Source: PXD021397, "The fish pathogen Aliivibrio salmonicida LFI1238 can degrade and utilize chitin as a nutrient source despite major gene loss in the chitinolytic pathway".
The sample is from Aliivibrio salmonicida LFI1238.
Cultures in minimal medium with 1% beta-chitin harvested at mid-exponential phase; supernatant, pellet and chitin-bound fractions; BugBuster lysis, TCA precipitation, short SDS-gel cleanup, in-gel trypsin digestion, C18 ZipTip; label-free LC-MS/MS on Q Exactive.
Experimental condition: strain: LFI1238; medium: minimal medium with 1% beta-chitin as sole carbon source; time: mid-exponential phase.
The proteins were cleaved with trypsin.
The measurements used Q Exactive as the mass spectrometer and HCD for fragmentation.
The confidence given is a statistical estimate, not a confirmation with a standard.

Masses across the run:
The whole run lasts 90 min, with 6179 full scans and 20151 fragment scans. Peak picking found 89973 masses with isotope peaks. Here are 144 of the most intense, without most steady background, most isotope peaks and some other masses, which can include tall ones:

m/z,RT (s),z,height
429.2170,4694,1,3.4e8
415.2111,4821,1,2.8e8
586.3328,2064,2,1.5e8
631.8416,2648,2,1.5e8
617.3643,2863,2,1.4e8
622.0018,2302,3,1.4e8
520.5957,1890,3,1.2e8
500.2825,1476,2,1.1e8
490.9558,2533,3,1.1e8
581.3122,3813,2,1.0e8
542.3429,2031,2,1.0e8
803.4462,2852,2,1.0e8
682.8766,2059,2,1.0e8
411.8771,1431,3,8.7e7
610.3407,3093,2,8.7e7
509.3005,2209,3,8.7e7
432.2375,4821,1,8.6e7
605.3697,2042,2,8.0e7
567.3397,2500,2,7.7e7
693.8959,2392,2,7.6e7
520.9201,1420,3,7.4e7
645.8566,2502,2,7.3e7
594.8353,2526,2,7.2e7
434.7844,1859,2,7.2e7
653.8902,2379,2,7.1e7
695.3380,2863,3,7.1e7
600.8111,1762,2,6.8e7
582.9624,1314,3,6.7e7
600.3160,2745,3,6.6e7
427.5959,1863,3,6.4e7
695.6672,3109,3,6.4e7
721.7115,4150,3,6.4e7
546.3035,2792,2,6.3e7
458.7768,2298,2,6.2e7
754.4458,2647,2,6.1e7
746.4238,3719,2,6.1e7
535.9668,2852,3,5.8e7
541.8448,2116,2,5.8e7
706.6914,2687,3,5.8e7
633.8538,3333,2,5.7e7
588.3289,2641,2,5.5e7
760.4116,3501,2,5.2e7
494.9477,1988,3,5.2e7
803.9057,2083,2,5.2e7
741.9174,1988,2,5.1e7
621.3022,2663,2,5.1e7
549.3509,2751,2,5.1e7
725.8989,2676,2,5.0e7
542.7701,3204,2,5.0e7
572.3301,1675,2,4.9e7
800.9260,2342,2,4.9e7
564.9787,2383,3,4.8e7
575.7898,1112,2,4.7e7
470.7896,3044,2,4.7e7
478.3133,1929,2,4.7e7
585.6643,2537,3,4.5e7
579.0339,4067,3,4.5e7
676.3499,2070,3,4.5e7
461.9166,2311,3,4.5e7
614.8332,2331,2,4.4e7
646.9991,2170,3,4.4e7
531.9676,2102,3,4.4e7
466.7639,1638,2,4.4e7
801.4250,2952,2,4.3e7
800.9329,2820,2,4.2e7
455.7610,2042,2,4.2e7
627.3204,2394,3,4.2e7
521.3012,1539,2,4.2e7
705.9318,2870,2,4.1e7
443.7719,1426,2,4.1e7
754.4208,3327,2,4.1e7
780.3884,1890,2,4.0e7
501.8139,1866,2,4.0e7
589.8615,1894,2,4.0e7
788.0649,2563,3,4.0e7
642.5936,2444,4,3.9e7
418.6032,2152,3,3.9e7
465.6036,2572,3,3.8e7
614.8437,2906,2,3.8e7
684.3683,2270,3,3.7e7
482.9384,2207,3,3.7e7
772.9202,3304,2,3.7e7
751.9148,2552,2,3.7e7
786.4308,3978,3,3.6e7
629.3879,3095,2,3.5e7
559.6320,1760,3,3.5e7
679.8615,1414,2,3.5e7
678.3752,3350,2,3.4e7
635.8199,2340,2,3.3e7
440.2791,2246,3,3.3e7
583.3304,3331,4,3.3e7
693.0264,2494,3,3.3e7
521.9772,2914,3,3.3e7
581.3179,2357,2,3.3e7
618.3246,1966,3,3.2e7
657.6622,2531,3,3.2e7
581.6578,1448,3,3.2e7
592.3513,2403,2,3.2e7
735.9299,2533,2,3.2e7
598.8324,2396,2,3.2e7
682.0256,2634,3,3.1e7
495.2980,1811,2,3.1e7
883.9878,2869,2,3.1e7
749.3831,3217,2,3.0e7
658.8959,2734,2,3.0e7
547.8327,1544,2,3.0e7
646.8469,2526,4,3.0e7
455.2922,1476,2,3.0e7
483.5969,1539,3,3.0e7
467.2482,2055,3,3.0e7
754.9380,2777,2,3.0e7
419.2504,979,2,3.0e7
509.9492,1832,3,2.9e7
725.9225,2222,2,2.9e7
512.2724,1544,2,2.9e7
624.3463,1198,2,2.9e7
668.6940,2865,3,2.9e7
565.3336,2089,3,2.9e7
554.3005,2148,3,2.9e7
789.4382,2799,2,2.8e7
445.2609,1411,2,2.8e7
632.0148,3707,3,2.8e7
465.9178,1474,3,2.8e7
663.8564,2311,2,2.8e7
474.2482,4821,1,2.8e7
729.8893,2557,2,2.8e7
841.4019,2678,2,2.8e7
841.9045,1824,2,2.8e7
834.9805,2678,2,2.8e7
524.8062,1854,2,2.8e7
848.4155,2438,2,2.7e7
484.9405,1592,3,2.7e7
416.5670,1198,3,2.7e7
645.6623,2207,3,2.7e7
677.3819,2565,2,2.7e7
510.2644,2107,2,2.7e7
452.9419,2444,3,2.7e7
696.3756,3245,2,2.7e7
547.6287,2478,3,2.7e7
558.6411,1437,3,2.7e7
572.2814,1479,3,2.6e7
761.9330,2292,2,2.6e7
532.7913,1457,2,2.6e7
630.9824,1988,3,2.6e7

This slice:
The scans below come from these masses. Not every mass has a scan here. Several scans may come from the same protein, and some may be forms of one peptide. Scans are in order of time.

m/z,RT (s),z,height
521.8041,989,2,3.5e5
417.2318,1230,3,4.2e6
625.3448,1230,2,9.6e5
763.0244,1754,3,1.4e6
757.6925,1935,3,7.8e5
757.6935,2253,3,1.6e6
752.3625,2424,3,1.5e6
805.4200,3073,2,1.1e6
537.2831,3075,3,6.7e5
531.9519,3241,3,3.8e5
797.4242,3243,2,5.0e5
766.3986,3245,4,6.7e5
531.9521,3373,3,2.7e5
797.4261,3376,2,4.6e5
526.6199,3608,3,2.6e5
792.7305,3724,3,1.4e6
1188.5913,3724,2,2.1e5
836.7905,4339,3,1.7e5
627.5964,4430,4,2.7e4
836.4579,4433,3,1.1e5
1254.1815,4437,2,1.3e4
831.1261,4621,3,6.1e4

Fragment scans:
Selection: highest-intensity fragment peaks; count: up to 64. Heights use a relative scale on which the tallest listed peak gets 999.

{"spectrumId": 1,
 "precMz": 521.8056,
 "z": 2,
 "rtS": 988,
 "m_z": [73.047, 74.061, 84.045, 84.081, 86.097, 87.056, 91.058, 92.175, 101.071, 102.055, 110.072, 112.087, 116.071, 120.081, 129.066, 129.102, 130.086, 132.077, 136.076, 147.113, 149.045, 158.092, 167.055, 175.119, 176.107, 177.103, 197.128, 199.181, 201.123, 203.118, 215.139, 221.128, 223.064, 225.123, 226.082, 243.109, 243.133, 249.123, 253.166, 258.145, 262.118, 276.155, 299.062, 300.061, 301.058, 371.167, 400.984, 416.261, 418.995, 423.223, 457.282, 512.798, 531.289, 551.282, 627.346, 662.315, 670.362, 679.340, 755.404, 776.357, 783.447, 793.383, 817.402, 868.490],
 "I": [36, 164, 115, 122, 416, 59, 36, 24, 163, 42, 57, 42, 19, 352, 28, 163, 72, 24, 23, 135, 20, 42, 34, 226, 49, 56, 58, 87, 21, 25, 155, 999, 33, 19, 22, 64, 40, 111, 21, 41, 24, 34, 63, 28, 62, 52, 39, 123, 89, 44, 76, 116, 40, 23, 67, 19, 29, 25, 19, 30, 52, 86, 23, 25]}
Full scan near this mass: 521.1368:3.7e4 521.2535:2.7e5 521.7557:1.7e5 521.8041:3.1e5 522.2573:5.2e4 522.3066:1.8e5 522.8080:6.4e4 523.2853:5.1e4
Possible sequences:
1) EILRDQLR - 0.99
Ion assignments: {"immonium E-18": 84.05, "immonium L/I": 86.10, "immonium Q": 101.07, "a1": 102.06, "immonium R-17": 112.09, "y1-17": 158.09, "y1": 175.12, "a2": 215.14, "b2-18": 225.12, "b2": 243.13, "y3": 416.26, "y7^2": 457.28, "precursor-18^2": 512.80, "y4": 531.29, "b5": 627.35, "y5-17": 670.36, "b6": 755.40, "y6-17": 783.45, "b7": 868.49}
Probable co-eluting peptide: TFNQQFEK [z=2] - y1 147.11, b2 249.12, y2 276.16, y3 423.22, y4 551.28, y5 679.34, y6 793.38

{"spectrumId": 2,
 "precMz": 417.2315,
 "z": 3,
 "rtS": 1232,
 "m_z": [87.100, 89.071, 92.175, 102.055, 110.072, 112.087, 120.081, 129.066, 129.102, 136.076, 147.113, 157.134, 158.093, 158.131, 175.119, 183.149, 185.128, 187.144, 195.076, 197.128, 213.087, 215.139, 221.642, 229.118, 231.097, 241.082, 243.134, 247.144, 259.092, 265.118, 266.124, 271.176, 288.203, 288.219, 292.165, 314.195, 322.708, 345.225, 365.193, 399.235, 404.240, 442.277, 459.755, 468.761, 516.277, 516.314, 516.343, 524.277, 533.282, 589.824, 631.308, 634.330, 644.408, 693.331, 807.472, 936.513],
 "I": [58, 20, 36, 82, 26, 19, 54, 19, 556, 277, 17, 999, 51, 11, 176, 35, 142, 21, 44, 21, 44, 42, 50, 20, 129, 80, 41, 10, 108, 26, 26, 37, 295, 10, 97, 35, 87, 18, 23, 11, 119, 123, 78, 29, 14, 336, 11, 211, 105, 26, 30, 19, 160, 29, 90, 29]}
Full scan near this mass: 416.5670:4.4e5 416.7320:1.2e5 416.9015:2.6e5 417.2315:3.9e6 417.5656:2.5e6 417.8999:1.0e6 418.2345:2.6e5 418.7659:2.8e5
Possible sequences:
1) AIEEYKVELR - 0.99
Ion assignments: {"immonium E": 102.06, "immonium R-17": 112.09, "immonium Y": 136.08, "a2": 157.13, "y1-17": 158.09, "y1": 175.12, "b2": 185.13, "internal-IE-28": 215.14, "internal-VE": 229.12, "internal-EE-28": 231.10, "internal-EE-18": 241.08, "internal-IE": 243.13, "internal-EE": 259.09, "y2-17": 271.18, "y2": 288.20, "internal-YK": 292.17, "y5-17^2": 314.20, "y5^2": 322.71, "y3-18": 399.24, "y6^2": 404.24, "y7-18^2": 459.76, "y7^2": 468.76, "y4": 516.31, "y8-18^2": 524.28, "y8^2": 533.28, "y9^2": 589.82, "y5": 644.41, "y6": 807.47, "y7": 936.51}
Probable co-eluting peptide: HQVVNDLPLGR [z=3] - b2 266.12, y3 345.23, b3 365.19, y4 442.28, b6 693.33

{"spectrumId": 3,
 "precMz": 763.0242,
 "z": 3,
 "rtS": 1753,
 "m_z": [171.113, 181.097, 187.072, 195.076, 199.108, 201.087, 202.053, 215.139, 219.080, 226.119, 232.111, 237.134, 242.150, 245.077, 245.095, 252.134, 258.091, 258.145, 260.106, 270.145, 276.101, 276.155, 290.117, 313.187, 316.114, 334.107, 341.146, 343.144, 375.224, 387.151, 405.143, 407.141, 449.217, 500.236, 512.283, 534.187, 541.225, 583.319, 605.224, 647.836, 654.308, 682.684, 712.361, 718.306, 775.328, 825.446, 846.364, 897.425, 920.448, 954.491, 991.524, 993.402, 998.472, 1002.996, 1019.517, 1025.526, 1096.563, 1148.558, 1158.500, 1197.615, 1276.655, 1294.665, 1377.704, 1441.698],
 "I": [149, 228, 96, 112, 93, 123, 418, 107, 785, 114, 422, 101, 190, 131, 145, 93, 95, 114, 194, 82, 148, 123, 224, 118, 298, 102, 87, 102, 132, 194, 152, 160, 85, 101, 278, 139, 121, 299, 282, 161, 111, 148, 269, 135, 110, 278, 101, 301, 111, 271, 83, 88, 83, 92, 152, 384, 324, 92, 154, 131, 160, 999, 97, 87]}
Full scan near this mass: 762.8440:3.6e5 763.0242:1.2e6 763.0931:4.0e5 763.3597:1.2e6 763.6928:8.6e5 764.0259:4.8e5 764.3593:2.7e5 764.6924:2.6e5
Possible sequences:
1) AM(+15.99)ADEALQM(+15.99)PTAAEIEAHVEK - 0.99
Ion assignments: {"internal-PT-28": 171.11, "internal-PT-18": 181.10, "internal-AD": 187.07, "internal-PT": 199.11, "internal-EA": 201.09, "b2": 219.08, "b3-64": 226.12, "internal-HV": 237.13, "internal-LQ": 242.15, "internal-DE": 245.08, "internal-M(+15.99)P": 245.10, "internal-PTA-18": 252.13, "y2-18": 258.15, "internal-PTA": 270.15, "internal-QM(+15.99)": 276.10, "y2": 276.16, "b3": 290.12, "internal-ALQ": 313.19, "internal-ADE": 316.11, "internal-M(+15.99)AD": 334.11, "b4-64": 341.15, "y3": 375.22, "internal-ADEA": 387.15, "b4": 405.14, "y4": 512.28, "b5": 534.19, "b6-64": 541.23, "y5": 583.32, "b6": 605.22, "y12^2": 647.84, "b7-64": 654.31, "y6": 712.36, "b7": 718.31, "y7": 825.45, "b8": 846.36, "y8": 954.49, "b9": 993.40, "y9": 1025.53, "y10": 1096.56, "y11": 1197.62, "y12-18": 1276.66, "y12": 1294.67, "y13-64": 1377.70, "y13": 1441.70}
Probable co-eluting peptide: C(+57.02)VM(+15.99)PDTRPGIAFDENGIC(+57.02)TPC(+57.02)LNHEK [z=4] - b2 260.11, b3 407.14, y7 897.43, y8 998.47, y9 1158.50

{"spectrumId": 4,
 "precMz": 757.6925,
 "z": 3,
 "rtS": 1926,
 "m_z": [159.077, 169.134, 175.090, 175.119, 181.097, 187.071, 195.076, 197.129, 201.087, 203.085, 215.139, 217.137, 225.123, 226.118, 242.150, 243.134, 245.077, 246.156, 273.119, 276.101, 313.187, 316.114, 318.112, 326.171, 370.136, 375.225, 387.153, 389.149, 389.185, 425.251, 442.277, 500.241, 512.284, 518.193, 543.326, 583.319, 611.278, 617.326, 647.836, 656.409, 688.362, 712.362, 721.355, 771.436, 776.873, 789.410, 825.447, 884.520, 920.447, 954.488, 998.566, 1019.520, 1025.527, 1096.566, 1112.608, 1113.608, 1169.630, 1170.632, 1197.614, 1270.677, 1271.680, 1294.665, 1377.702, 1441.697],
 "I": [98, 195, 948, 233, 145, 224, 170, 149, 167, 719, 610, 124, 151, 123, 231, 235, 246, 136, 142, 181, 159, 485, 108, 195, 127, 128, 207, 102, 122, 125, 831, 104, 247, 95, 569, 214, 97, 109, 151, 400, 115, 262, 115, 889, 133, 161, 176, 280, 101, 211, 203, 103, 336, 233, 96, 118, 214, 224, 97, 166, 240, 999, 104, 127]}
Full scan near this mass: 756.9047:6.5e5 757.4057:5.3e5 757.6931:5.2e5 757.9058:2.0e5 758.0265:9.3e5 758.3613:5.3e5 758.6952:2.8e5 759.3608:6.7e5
Relative to scan 3, the neutral mass is about 16.00 Da lighter. The peaks in common include scan 3's y7, y8, y9, y10, y11, y12, y12^2 and y13. Shifted by that mass: scan 3's b2 to 203.09, b4 to 389.15, b5 to 518.19.
Possible sequences:
1) AMADEALQM(+15.99)PTAAEIEAHVEK - 0.99
Ion assignments: {"a2": 175.09, "b2": 203.09, "internal-ALQ": 313.19, "internal-ADE": 316.11, "internal-MAD": 318.11, "y3": 375.23, "internal-ADEA": 387.15, "b4": 389.15, "internal-LQM(+15.99)": 389.19, "y4": 512.28, "b5": 518.19, "y5": 583.32, "y12^2": 647.84, "y6": 712.36, "y13^2": 721.36, "y14-17^2": 776.87, "y7": 825.45, "y8": 954.49, "y9": 1025.53, "y10": 1096.57, "y11": 1197.61, "y12": 1294.67, "y13-64": 1377.70, "y13": 1441.70}

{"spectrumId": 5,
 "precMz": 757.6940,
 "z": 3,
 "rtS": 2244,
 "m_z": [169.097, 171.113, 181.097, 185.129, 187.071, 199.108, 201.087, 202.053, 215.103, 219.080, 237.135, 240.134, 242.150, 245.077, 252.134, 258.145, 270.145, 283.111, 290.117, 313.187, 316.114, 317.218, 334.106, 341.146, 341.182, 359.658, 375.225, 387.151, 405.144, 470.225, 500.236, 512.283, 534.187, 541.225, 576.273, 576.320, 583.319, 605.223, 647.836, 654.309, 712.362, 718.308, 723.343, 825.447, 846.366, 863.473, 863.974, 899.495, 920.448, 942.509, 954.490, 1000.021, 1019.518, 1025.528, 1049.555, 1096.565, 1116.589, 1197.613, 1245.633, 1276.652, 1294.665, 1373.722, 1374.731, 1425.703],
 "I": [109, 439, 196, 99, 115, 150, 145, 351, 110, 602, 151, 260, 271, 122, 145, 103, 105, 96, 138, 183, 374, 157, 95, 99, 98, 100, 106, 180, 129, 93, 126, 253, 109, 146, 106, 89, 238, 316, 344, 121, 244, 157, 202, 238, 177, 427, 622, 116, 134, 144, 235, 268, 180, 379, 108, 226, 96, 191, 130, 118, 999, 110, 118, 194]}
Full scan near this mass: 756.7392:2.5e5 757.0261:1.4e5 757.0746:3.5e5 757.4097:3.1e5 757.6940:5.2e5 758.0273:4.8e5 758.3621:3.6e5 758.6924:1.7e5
The same precursor as scan 4, but 5 min later. A modification may sit on another residue here, which would move the fragments between the two sites. The peaks in common include that scan's y6, y7, y8, y9, y10, y11, y12 and y12^2.
Possible sequences:
1) AM(+15.99)ADEALQMPTAAEIEAHVEK - 0.99
Ion assignments: {"internal-PT-18": 181.10, "internal-AL": 185.13, "internal-AD": 187.07, "internal-PT": 199.11, "internal-EA": 201.09, "b2": 219.08, "internal-HV": 237.14, "internal-LQ": 242.15, "internal-DE": 245.08, "internal-PTA-18": 252.13, "y2-18": 258.15, "internal-PTA": 270.15, "b3": 290.12, "internal-ALQ": 313.19, "internal-ADE": 316.11, "internal-M(+15.99)AD": 334.11, "b4-64": 341.15, "internal-PTAA": 341.18, "y3": 375.23, "internal-ADEA": 387.15, "b4": 405.14, "internal-PTAAE": 470.23, "y4": 512.28, "b5": 534.19, "b6-64": 541.23, "y5": 583.32, "b6": 605.22, "y12^2": 647.84, "b7-64": 654.31, "y6": 712.36, "b7": 718.31, "y7": 825.45, "b8": 846.37, "y8": 954.49, "y9": 1025.53, "y10": 1096.57, "y11": 1197.61, "y12-18": 1276.65, "y12": 1294.67, "y13": 1425.70}
Probable co-eluting peptide: GLVDSAPAALKEGVDKAEAEGLK [z=3] - b2 171.11, y3 317.22, y11 1116.59, y12 1245.63, y13 1373.72

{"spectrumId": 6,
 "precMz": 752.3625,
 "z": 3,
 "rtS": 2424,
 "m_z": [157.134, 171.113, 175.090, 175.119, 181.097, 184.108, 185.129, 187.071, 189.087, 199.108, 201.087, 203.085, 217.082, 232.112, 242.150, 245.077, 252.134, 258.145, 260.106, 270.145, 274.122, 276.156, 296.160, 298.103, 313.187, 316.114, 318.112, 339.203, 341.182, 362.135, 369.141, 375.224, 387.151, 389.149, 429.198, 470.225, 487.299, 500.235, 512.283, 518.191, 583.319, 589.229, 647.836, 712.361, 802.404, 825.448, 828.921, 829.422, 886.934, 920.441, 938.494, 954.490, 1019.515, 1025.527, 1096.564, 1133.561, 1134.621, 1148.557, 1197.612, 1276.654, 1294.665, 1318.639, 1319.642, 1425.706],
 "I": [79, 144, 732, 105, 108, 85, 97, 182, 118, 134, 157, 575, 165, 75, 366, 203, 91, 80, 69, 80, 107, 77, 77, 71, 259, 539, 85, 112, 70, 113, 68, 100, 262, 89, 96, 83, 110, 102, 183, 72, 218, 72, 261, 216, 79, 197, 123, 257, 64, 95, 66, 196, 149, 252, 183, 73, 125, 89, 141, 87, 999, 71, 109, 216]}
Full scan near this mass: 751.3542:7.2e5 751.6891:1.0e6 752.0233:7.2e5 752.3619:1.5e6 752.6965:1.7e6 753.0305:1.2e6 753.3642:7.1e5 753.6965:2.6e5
Relative to scan 4, the neutral mass is about 15.99 Da lighter. Recurring here: scan 4's y6, y7, y8, y9, y10, y11, y12 and y12^2. Shifted by that mass: that scan's y13 to 1425.71.
Possible sequences:
1) AMADEALQMPTAAEIEAHVEK - 0.99
Ion assignments: {"internal-AL-28": 157.13, "internal-PT-28": 171.11, "a2": 175.09, "internal-PT-18": 181.10, "internal-AL": 185.13, "internal-AD": 187.07, "internal-PT": 199.11, "internal-EA": 201.09, "b2": 203.09, "internal-DE-28": 217.08, "internal-QM-28": 232.11, "internal-LQ": 242.15, "internal-DE": 245.08, "internal-PTA-18": 252.13, "y2-18": 258.15, "internal-QM": 260.11, "internal-PTA": 270.15, "b3": 274.12, "y2": 276.16, "internal-ADE-18": 298.10, "internal-ALQ": 313.19, "internal-ADE": 316.11, "internal-MAD": 318.11, "internal-PTAA": 341.18, "y3": 375.22, "internal-ADEA": 387.15, "b4": 389.15, "internal-DEAL": 429.20, "internal-PTAAE": 470.23, "y4": 512.28, "b5": 518.19, "y5": 583.32, "b6": 589.23, "y12^2": 647.84, "y6": 712.36, "y7": 825.45, "y8": 954.49, "y9": 1025.53, "y10": 1096.56, "y11": 1197.61, "y12-18": 1276.65, "y12": 1294.67, "y13": 1425.71}

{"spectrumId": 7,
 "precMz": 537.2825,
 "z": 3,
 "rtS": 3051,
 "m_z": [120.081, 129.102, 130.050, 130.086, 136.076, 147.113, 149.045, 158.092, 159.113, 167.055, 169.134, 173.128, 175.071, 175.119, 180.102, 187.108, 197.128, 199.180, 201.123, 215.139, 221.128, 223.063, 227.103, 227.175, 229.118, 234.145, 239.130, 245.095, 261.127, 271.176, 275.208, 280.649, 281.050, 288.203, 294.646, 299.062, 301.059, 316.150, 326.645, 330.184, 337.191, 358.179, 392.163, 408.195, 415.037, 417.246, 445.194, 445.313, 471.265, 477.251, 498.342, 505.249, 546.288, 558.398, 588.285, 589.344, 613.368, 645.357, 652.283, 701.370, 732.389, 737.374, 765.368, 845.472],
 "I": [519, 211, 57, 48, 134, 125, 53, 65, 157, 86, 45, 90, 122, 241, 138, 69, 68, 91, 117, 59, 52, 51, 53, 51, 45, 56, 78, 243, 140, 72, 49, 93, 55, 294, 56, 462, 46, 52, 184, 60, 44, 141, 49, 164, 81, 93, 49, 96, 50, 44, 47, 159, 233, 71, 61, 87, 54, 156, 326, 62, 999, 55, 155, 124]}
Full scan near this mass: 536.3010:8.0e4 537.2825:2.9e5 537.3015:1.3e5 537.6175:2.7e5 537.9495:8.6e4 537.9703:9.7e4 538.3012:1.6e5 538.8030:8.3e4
Possible sequences:
1) IM(+15.99)FPM(+15.99)IISVEEIR - 0.99
Ion assignments: {"immonium F": 120.08, "y1-17": 158.09, "internal-SV-28": 159.11, "internal-IS-28": 173.13, "y1": 175.12, "internal-SV": 187.11, "b2-64": 197.13, "internal-II-28": 199.18, "internal-IS": 201.12, "internal-II": 227.18, "internal-VE": 229.12, "internal-PM(+15.99)": 245.10, "b2": 261.13, "y2-17": 271.18, "y2": 288.20, "internal-SVE": 316.15, "internal-PM(+15.99)I": 358.18, "internal-M(+15.99)FP": 392.16, "b3": 408.20, "y3": 417.25, "internal-SVEE": 445.19, "y8-17^2": 471.27, "a4": 477.25, "b4": 505.25, "y4": 546.29, "b5-64": 588.29, "y5": 645.36, "b5": 652.28, "b6-64": 701.37, "y6": 732.39, "a6": 737.37, "b6": 765.37, "y7": 845.47}

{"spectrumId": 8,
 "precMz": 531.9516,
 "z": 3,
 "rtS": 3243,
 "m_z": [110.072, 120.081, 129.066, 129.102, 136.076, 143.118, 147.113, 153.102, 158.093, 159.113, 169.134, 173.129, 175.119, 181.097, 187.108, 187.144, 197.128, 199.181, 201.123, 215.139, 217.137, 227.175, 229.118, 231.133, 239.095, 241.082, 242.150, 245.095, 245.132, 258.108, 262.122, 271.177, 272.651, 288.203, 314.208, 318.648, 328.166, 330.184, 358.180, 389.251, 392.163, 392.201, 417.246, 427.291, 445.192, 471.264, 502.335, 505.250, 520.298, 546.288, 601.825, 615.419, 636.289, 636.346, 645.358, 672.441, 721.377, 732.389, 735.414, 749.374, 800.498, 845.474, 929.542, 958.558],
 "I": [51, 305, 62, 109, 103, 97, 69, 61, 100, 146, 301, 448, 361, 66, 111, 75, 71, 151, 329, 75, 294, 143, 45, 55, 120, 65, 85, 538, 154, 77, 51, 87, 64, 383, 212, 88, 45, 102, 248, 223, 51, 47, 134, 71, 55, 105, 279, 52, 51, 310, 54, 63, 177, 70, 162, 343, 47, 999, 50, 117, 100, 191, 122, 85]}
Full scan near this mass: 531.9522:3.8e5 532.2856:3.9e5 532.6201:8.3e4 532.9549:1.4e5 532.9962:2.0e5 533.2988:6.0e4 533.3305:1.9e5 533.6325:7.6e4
Relative to scan 7, this peptide measures about 15.99 Da lighter. Shared peaks include scan 7's y1, y2, y3, y4, y5, y6 and y7. Shifted by that mass: scan 7's b2 to 245.13, b3 to 392.20, b5 to 636.29, b6 to 749.37.
Possible sequences:
1) IMFPM(+15.99)IISVEEIR - 0.99
Ion assignments: {"immonium F": 120.08, "y1-17": 158.09, "internal-SV-28": 159.11, "internal-IS-28": 173.13, "y1": 175.12, "internal-SV": 187.11, "internal-II-28": 199.18, "internal-IS": 201.12, "a2": 217.14, "internal-II": 227.18, "internal-VE": 229.12, "internal-PM(+15.99)": 245.10, "b2": 245.13, "y2-17": 271.18, "y2": 288.20, "internal-IIS": 314.21, "internal-PM(+15.99)I": 358.18, "internal-FPM(+15.99)": 392.16, "b3": 392.20, "y3": 417.25, "internal-SVEE": 445.19, "y8-17^2": 471.26, "internal-FPM(+15.99)I": 505.25, "y4": 546.29, "y10^2": 601.83, "b5": 636.29, "y5": 645.36, "a6": 721.38, "y6": 732.39, "b6": 749.37, "y7": 845.47, "y8": 958.56}

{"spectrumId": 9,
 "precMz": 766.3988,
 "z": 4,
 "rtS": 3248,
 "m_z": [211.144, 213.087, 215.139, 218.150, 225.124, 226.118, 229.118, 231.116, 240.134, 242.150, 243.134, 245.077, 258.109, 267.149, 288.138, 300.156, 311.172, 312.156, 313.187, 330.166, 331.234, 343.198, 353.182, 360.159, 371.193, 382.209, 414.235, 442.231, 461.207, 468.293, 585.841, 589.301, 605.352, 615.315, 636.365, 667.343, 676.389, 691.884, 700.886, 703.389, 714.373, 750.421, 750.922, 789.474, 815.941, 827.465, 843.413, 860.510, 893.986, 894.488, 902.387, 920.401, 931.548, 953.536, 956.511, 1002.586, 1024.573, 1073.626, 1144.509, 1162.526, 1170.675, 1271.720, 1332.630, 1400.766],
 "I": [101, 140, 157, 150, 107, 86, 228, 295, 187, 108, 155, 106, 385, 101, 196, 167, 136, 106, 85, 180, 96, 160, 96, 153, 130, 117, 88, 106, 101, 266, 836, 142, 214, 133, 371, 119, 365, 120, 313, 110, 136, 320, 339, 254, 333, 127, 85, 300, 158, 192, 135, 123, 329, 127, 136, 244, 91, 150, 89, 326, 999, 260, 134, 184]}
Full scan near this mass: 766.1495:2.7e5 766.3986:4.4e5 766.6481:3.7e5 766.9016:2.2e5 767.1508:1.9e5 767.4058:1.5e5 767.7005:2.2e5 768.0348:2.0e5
Possible sequences:
1) AEGLAFDESIEIGVMVETPAAAAIAHHLAK as its M+1 isotope - 0.99
Ion assignments: {"internal-IE-28": 215.14, "y2": 218.15, "internal-IE-18": 225.12, "internal-VE": 229.12, "internal-VM": 231.12, "internal-PAA": 240.13, "internal-GLA": 242.15, "internal-IE": 243.13, "internal-DE": 245.08, "b3": 258.11, "internal-GVM": 288.14, "internal-EGL": 300.16, "internal-PAAA": 311.17, "internal-ESI-18": 312.16, "internal-ESI": 330.17, "y3": 331.23, "a4": 343.20, "b4-18": 353.18, "internal-MVE": 360.16, "b4": 371.19, "internal-PAAAA": 382.21, "a5": 414.24, "b5": 442.23, "internal-MVET": 461.21, "y4": 468.29, "y12^2": 585.84, "b6": 589.30, "y5": 605.35, "y13^2": 636.37, "y6": 676.39, "y14-18^2": 691.88, "y14^2": 700.89, "y15^2": 750.42, "y15^2+i": 750.92, "y7": 789.47, "y16^2": 815.94, "y8": 860.51, "y18^2": 893.99, "y18^2+i": 894.49, "b9-18": 902.39, "b9": 920.40, "y9": 931.55, "y10": 1002.59, "y11": 1073.63, "b11-18": 1144.51, "b11": 1162.53, "y12": 1170.68, "y13": 1271.72, "b13": 1332.63, "y14": 1400.77}

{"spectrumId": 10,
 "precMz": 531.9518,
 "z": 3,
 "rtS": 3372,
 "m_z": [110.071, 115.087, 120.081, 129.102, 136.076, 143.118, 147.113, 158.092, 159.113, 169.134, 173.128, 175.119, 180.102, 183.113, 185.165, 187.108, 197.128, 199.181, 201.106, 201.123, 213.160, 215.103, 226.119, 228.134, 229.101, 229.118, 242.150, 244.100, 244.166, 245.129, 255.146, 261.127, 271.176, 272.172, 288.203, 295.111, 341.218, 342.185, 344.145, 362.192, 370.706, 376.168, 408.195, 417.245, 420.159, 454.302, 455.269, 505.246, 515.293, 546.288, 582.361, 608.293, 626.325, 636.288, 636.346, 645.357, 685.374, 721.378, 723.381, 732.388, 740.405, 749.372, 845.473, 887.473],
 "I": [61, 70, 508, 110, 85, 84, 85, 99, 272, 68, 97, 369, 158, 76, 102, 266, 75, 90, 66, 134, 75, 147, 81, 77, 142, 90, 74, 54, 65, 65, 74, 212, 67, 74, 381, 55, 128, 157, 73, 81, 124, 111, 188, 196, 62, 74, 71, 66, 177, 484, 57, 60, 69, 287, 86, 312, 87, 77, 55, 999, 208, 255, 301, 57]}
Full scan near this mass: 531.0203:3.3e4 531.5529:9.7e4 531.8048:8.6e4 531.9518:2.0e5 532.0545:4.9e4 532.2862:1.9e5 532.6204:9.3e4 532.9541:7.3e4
Same precursor as scan 8, but 2 min later. A modification may sit on another residue here, which would move the fragments between the two sites. Shared peaks include scan 8's b6, y1, y2, y3, y4, y5, y6 and y7.
Possible sequences:
1) IM(+15.99)FPMIISVEEIR - 0.99
Ion assignments: {"immonium F": 120.08, "y1-17": 158.09, "internal-SV-28": 159.11, "internal-IS-28": 173.13, "y1": 175.12, "internal-IS-18": 183.11, "internal-SV": 187.11, "b2-64": 197.13, "internal-PM-28": 201.11, "internal-IS": 201.12, "internal-PM": 229.10, "internal-VE": 229.12, "internal-FP": 245.13, "b2": 261.13, "y2-17": 271.18, "y2": 288.20, "internal-M(+15.99)F": 295.11, "internal-PMI": 342.19, "internal-FPM": 376.17, "b3": 408.20, "y3": 417.25, "internal-PMII": 455.27, "b4": 505.25, "y4": 546.29, "a5": 608.29, "b5": 636.29, "y5": 645.36, "b6-64": 685.37, "a6": 721.38, "y6": 732.39, "b6": 749.37, "y7": 845.47}
Probable co-eluting peptide: IVQIIGAVVDVEFPQGSVPR [z=4] - b2 213.16, y2 272.17, b3 341.22, b4 454.30, y5 515.29, y7 740.41, y8 887.47

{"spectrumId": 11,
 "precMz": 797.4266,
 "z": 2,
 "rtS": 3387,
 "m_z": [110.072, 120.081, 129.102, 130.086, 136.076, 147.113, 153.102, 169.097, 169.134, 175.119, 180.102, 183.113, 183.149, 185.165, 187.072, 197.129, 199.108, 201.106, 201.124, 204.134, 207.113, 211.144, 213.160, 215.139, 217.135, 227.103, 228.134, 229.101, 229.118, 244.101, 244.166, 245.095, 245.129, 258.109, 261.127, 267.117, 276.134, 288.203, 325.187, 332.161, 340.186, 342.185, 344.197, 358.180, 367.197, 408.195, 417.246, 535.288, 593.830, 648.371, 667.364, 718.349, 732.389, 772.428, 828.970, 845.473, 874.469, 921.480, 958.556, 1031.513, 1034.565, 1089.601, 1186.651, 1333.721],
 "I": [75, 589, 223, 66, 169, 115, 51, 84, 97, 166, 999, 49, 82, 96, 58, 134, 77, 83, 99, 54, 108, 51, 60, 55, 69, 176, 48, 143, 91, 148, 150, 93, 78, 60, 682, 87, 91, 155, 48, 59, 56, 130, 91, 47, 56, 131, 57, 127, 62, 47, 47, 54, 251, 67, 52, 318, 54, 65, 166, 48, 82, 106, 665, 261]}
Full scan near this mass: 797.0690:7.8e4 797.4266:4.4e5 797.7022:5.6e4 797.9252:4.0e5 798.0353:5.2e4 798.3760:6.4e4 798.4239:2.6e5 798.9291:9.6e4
The same neutral mass as scan 10, at another charge and at about the same time. The peaks in common include scan 10's b2, b3, y1, y2, y3, y6 and y7.
Possible sequences:
1) IM(+15.99)FPMIISVEEIR - 0.99
Ion assignments: {"immonium F": 120.08, "y1": 175.12, "internal-IS-18": 183.11, "b2-64": 197.13, "internal-PM-28": 201.11, "internal-IS": 201.12, "internal-FP-28": 217.14, "internal-PM": 229.10, "internal-VE": 229.12, "internal-FP": 245.13, "b2": 261.13, "y2": 288.20, "internal-PMI": 342.19, "b3-64": 344.20, "b3": 408.20, "y3": 417.25, "y10^2": 593.83, "y11^2": 667.36, "y6": 732.39, "y7": 845.47, "y8": 958.56, "y9": 1089.60, "y10": 1186.65, "y11": 1333.72}

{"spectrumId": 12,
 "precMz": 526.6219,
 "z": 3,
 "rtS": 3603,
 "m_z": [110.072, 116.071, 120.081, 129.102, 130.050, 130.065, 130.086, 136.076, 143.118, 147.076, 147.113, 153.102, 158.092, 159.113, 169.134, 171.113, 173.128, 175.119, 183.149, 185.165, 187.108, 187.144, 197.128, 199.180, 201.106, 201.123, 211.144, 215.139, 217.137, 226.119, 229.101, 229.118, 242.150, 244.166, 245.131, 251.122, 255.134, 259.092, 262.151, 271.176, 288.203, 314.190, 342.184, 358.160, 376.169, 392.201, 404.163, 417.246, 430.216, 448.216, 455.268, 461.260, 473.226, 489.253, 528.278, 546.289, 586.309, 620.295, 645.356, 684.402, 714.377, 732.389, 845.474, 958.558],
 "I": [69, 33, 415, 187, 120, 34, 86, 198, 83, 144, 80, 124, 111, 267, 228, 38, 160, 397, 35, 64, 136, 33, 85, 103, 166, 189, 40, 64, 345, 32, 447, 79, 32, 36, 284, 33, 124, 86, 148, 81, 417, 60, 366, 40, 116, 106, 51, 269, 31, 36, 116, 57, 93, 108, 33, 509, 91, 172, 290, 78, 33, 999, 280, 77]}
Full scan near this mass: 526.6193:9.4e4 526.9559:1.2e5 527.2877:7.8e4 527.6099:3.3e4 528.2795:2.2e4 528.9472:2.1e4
Against scan 8, the neutral mass is about 15.99 Da lighter. Recurring here: that scan's y1, y2, y3, y4, y5, y6, y7 and y8. Moved by the same mass: that scan's b5 to 620.30.
Possible sequences:
1) IMFPMIISVEEIR - 0.99
Ion assignments: {"immonium F": 120.08, "y1-17": 158.09, "internal-SV-28": 159.11, "internal-IS-28": 173.13, "y1": 175.12, "internal-SV": 187.11, "internal-PM-28": 201.11, "internal-IS": 201.12, "a2": 217.14, "internal-PM": 229.10, "internal-VE": 229.12, "b2": 245.13, "internal-EE": 259.09, "y2-17": 271.18, "y2": 288.20, "internal-PMI": 342.18, "internal-VEE": 358.16, "internal-MFP": 376.17, "b3": 392.20, "y3": 417.25, "internal-PMII": 455.27, "a4": 461.26, "b4": 489.25, "y4-18": 528.28, "y4": 546.29, "b5": 620.30, "y5": 645.36, "y6-18": 714.38, "y6": 732.39, "y7": 845.47, "y8": 958.56}

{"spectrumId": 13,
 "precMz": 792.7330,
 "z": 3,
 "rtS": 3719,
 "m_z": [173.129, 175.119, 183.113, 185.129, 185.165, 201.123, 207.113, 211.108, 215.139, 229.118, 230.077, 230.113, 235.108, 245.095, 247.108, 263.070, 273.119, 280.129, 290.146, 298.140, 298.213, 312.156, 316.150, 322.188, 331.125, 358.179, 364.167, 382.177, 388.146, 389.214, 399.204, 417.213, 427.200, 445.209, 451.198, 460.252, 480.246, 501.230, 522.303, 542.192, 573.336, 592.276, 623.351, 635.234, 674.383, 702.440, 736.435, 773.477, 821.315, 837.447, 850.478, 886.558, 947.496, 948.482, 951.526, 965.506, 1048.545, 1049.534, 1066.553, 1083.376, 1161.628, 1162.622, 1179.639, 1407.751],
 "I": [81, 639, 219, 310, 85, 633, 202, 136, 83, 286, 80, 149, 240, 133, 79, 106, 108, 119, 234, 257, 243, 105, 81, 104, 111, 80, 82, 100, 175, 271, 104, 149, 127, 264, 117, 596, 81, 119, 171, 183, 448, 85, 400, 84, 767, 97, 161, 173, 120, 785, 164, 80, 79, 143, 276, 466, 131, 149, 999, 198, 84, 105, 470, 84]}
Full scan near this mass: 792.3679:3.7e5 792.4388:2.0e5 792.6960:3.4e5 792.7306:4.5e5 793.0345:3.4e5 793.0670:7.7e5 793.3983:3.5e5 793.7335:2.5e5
Possible sequences:
1) EVSFFSIGTNDLTQYTLAVDR - 0.99
Ion assignments: {"y1": 175.12, "internal-LA": 185.13, "a2": 201.12, "internal-SF-28": 207.11, "b2-18": 211.11, "internal-LT": 215.14, "b2": 229.12, "internal-ND": 230.08, "internal-TQ": 230.11, "internal-SF": 235.11, "y2-17": 273.12, "y2": 290.15, "b3-18": 298.14, "b3": 316.15, "internal-TND": 331.13, "internal-SFF-18": 364.17, "internal-SFF": 382.18, "internal-GTND": 388.15, "y3": 389.21, "b4-18": 445.21, "y4": 460.25, "y5": 573.34, "b5-18": 592.28, "y6": 674.38, "y7": 837.45, "y8-18": 947.50, "y8-17": 948.48, "y8": 965.51, "y9-18": 1048.55, "y9-17": 1049.53, "y9": 1066.55, "y10-18": 1161.63, "y10-18+i": 1162.62, "y10": 1179.64}
Probable co-eluting peptide: M(+15.99)KDDEWM(+15.99)DILDTNLTSIFR [z=3] - y2 322.19, y4 522.30, y5 623.35, b5 635.23, y6 736.44, b6 821.32, y7 850.48, y8 951.53, b8 1083.38, y12 1407.75

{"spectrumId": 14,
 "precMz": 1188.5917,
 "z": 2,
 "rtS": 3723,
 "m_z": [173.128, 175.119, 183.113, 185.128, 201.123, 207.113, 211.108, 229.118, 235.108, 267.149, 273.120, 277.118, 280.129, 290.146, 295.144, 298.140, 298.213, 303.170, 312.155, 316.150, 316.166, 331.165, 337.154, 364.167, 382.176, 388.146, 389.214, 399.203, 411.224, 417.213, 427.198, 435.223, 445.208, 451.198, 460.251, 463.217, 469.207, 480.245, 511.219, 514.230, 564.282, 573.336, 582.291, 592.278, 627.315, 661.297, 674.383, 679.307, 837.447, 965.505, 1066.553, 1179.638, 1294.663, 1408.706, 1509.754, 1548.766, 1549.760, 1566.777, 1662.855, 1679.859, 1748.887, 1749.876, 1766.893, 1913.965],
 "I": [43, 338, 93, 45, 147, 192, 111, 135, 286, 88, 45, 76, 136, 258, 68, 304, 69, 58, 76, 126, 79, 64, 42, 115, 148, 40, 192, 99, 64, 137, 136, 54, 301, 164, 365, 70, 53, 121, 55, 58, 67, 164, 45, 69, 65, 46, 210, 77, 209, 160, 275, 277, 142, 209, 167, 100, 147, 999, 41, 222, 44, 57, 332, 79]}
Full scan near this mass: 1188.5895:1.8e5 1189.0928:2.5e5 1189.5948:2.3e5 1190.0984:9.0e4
The same neutral mass as scan 13, at another charge and at about the same time. Recurring here: that scan's y3, y4, y5, y6, y7, y8, y9 and y10.
Possible sequences:
1) EVSFFSIGTNDLTQYTLAVDR - 0.99
Ion assignments: {"y1": 175.12, "internal-LA": 185.13, "a2": 201.12, "internal-SF-28": 207.11, "b2-18": 211.11, "b2": 229.12, "internal-SF": 235.11, "internal-FF-28": 267.15, "y2-17": 273.12, "y2": 290.15, "internal-FF": 295.14, "b3-18": 298.14, "b3": 316.15, "internal-SFF-18": 364.17, "internal-SFF": 382.18, "internal-GTND": 388.15, "y3": 389.21, "a4": 435.22, "b4-18": 445.21, "y4": 460.25, "b4": 463.22, "internal-SFFS": 469.21, "y5": 573.34, "b5-18": 592.28, "y6": 674.38, "b6-18": 679.31, "y7": 837.45, "y8": 965.51, "y9": 1066.55, "y10": 1179.64, "y11": 1294.66, "y12": 1408.71, "y13": 1509.75, "y14-18": 1548.77, "y14-17": 1549.76, "y14": 1566.78, "y15": 1679.86, "y16-18": 1748.89, "y16-17": 1749.88, "y16": 1766.89, "y17": 1913.97}

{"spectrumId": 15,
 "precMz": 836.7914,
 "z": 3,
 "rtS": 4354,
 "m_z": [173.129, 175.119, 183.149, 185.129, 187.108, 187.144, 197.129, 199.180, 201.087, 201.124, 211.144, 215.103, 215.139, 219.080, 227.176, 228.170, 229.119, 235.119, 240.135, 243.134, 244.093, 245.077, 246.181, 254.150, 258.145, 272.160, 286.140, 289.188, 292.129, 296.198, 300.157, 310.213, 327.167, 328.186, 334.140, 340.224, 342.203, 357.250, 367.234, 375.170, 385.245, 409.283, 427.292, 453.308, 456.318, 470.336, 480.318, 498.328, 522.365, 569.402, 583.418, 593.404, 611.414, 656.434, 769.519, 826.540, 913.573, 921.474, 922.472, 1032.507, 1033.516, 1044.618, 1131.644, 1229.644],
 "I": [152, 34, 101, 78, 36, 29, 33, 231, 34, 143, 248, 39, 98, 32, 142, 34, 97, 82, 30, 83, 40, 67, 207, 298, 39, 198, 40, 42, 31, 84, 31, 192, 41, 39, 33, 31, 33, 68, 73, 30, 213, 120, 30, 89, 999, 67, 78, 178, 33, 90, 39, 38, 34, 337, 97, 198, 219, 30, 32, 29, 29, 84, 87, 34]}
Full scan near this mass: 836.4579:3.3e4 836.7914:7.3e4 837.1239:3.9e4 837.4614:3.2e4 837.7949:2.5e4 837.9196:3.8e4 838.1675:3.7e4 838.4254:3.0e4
Possible sequences:
1) ASLLLLGM(+15.99)GLDEFSMSGISIPLVK as its M+1 isotope - 0.99
Ion assignments: {"internal-SL-28": 173.13, "internal-IP-28": 183.15, "internal-LL-28": 199.18, "internal-SL": 201.12, "internal-IP": 211.14, "internal-SM": 219.08, "internal-LL": 227.18, "y2-18": 228.17, "internal-LD": 229.12, "internal-SGI-18": 240.14, "internal-DE": 245.08, "y2": 246.18, "b3-18": 254.15, "internal-SGI": 258.15, "b3": 272.16, "internal-GLD": 286.14, "internal-PLV": 310.21, "a4": 357.25, "b4-18": 367.23, "internal-LGM(+15.99)G": 375.17, "b4": 385.25, "internal-SLLL": 427.29, "y4": 456.32, "a5": 470.34, "b5-18": 480.32, "b5": 498.33, "y5": 569.40, "a6": 583.42, "b6-18": 593.40, "b6": 611.41, "y6": 656.43, "y7": 769.52, "y8": 826.54, "y9": 913.57, "y10": 1044.62, "y11": 1131.64, "b12": 1229.64}

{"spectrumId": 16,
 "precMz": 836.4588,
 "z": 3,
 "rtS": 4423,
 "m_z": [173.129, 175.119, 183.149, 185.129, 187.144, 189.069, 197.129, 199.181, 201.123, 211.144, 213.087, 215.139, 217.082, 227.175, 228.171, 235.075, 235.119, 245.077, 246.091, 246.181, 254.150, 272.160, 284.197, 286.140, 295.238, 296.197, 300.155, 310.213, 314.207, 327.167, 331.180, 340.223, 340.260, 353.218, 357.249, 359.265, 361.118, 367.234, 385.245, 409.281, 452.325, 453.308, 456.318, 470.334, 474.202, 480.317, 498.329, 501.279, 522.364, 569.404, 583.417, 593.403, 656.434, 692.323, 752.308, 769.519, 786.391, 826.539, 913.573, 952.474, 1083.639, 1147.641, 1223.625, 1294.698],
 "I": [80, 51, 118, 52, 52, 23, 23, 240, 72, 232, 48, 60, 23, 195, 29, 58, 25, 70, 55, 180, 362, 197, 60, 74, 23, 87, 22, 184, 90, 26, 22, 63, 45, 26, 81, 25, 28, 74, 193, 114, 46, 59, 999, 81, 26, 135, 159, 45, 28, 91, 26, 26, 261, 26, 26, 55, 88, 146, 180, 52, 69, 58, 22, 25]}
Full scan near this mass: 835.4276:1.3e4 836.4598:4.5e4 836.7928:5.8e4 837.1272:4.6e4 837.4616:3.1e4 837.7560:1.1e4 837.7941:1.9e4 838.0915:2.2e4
Possible sequences:
1) ASLLLLGMGLDEFSM(+15.99)SGISIPLVK - 0.98
Ion assignments: {"internal-SL-28": 173.13, "internal-IP-28": 183.15, "internal-GM": 189.07, "internal-LL-28": 199.18, "internal-SL": 201.12, "internal-IP": 211.14, "internal-DE-28": 217.08, "internal-LL": 227.18, "y2-18": 228.17, "internal-SM(+15.99)": 235.08, "internal-DE": 245.08, "internal-GMG": 246.09, "y2": 246.18, "b3-18": 254.15, "b3": 272.16, "internal-LLG": 284.20, "internal-GLD": 286.14, "internal-SLL-18": 296.20, "internal-PLV": 310.21, "internal-SLL": 314.21, "internal-LLL": 340.26, "a4": 357.25, "y3": 359.27, "b4-18": 367.23, "b4": 385.25, "y4": 456.32, "a5": 470.33, "b5-18": 480.32, "b5": 498.33, "y5": 569.40, "b6-18": 593.40, "y6": 656.43, "y7": 769.52, "y8": 826.54, "y9": 913.57, "y11-64": 1083.64, "y11": 1147.64, "y12": 1294.70}

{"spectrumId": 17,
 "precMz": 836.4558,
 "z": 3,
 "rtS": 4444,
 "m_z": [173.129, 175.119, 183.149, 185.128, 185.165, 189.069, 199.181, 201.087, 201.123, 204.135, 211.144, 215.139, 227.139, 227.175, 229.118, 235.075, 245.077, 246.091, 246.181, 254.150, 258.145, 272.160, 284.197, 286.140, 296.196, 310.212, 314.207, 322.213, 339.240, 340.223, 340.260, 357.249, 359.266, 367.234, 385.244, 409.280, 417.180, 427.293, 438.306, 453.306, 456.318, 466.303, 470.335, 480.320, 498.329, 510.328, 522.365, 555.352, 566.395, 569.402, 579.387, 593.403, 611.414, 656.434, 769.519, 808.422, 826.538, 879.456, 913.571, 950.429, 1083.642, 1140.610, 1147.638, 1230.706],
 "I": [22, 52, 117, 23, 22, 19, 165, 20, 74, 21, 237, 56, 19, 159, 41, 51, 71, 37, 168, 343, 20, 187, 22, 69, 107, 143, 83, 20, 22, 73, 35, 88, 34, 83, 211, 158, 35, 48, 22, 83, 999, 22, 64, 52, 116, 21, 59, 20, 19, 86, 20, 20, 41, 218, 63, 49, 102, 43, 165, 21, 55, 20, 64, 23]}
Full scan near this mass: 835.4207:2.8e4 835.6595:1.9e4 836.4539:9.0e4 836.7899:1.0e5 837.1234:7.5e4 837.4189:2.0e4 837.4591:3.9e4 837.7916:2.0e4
The same precursor as scan 16 and at about the same time. The peaks in common include scan 16's y3, y4, y5, y6, y7, y8, y9 and y11.
Possible sequences:
1) ASLLLLGMGLDEFSM(+15.99)SGISIPLVK - 0.95
Ion assignments: {"internal-SL-28": 173.13, "internal-IP-28": 183.15, "internal-GM": 189.07, "internal-LL-28": 199.18, "internal-SL": 201.12, "internal-IP": 211.14, "internal-LL": 227.18, "internal-LD": 229.12, "internal-SM(+15.99)": 235.08, "internal-DE": 245.08, "internal-GMG": 246.09, "y2": 246.18, "b3-18": 254.15, "internal-SGI": 258.15, "b3": 272.16, "internal-LLG": 284.20, "internal-GLD": 286.14, "internal-SLL-18": 296.20, "internal-PLV": 310.21, "internal-SLL": 314.21, "internal-LLL": 340.26, "a4": 357.25, "y3": 359.27, "b4-18": 367.23, "b4": 385.24, "internal-MGLD": 417.18, "internal-SLLL": 427.29, "y4-18": 438.31, "y4": 456.32, "a5": 470.34, "b5-18": 480.32, "b5": 498.33, "y5": 569.40, "b6-18": 593.40, "b6": 611.41, "y6": 656.43, "y7": 769.52, "y8": 826.54, "y9": 913.57, "y11-64": 1083.64, "y11": 1147.64, "y12-64": 1230.71}

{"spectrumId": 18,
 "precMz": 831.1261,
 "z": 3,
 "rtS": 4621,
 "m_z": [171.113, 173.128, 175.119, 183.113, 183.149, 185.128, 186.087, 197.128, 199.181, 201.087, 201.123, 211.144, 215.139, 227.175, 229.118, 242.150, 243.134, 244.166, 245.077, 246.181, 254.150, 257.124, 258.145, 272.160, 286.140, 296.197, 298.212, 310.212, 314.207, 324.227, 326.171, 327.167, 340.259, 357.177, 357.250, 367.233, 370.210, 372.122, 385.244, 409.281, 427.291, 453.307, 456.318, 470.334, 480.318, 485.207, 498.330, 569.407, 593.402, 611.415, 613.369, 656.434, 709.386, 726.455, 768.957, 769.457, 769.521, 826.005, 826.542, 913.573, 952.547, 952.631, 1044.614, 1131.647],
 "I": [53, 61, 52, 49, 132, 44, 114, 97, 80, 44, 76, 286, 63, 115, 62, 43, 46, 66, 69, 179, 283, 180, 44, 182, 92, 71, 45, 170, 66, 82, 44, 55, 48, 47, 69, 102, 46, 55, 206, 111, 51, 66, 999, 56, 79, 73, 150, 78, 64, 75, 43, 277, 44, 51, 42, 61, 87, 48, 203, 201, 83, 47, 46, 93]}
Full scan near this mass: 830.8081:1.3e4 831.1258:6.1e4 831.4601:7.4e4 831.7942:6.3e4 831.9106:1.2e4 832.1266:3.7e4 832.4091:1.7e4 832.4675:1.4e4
Against scan 17, the neutral mass is about 15.99 Da lighter. The peaks in common include scan 17's b6, y2, y4, y5, y6, y7, y8 and y9. Moved by the same mass: that scan's y11 to 1131.65.
Possible sequences:
1) ASLLLLGMGLDEFSMSGISIPLVK - 0.99
Ion assignments: {"internal-LG": 171.11, "internal-SL-28": 173.13, "internal-SL-18": 183.11, "internal-IP-28": 183.15, "internal-LL-28": 199.18, "internal-SL": 201.12, "internal-IP": 211.14, "internal-LL": 227.18, "internal-LD": 229.12, "a3": 244.17, "internal-DE": 245.08, "y2": 246.18, "b3-18": 254.15, "internal-SGI": 258.15, "b3": 272.16, "internal-GLD": 286.14, "internal-SLL-18": 296.20, "internal-PLV": 310.21, "internal-SLL": 314.21, "internal-IPL": 324.23, "internal-LLL": 340.26, "a4": 357.25, "b4-18": 367.23, "b4": 385.24, "internal-SLLL": 427.29, "y4": 456.32, "a5": 470.33, "b5-18": 480.32, "b5": 498.33, "y5": 569.41, "b6-18": 593.40, "b6": 611.42, "y6": 656.43, "y7": 769.52, "y8": 826.54, "y9": 913.57, "y10": 1044.61, "y11": 1131.65}

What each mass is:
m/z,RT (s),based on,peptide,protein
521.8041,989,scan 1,EILRDQLR,ptsI
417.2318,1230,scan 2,AIEEYKVELR,ptsI
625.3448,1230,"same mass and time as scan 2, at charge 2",AIEEYKVELR,ptsI
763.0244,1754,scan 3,AM(+15.99)ADEALQM(+15.99)PTAAEIEAHVEK,ptsI
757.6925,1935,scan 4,AMADEALQM(+15.99)PTAAEIEAHVEK,ptsI
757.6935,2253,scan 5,AM(+15.99)ADEALQMPTAAEIEAHVEK,ptsI
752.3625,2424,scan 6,AMADEALQMPTAAEIEAHVEK,ptsI
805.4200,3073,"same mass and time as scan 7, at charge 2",IM(+15.99)FPM(+15.99)IISVEEIR,ptsI
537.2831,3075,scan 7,IM(+15.99)FPM(+15.99)IISVEEIR,ptsI
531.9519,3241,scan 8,IMFPM(+15.99)IISVEEIR,ptsI
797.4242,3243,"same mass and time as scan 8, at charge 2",IMFPM(+15.99)IISVEEIR,ptsI
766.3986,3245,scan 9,AEGLAFDESIEIGVMVETPAAAAIAHHLAK as its M+1 isotope,ptsI
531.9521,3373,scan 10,IM(+15.99)FPMIISVEEIR,ptsI
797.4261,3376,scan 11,IM(+15.99)FPMIISVEEIR,ptsI
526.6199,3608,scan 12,IMFPMIISVEEIR,ptsI
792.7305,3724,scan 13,EVSFFSIGTNDLTQYTLAVDR,ptsI
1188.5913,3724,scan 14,EVSFFSIGTNDLTQYTLAVDR,ptsI
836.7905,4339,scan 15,ASLLLLGM(+15.99)GLDEFSMSGISIPLVK as its M+1 isotope,ptsI
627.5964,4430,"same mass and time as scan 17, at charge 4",ASLLLLGMGLDEFSM(+15.99)SGISIPLVK,ptsI
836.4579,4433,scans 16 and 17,ASLLLLGMGLDEFSM(+15.99)SGISIPLVK,ptsI
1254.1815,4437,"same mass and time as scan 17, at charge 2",ASLLLLGMGLDEFSM(+15.99)SGISIPLVK,ptsI
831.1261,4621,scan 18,ASLLLLGMGLDEFSMSGISIPLVK,ptsI

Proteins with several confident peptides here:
- Scans 1, 2, 3, 4, 5, 6, 7, 8, 9, 10, 11, 12, 13, 14, 15, 16, 17 and 18: 7 peptides of Phosphoenolpyruvate-protein phosphotransferase (ptsI, B6EJR1). These scans cover residues 368-375, 388-400, 405-465, 511-534 and 547-567 of its 574 residues.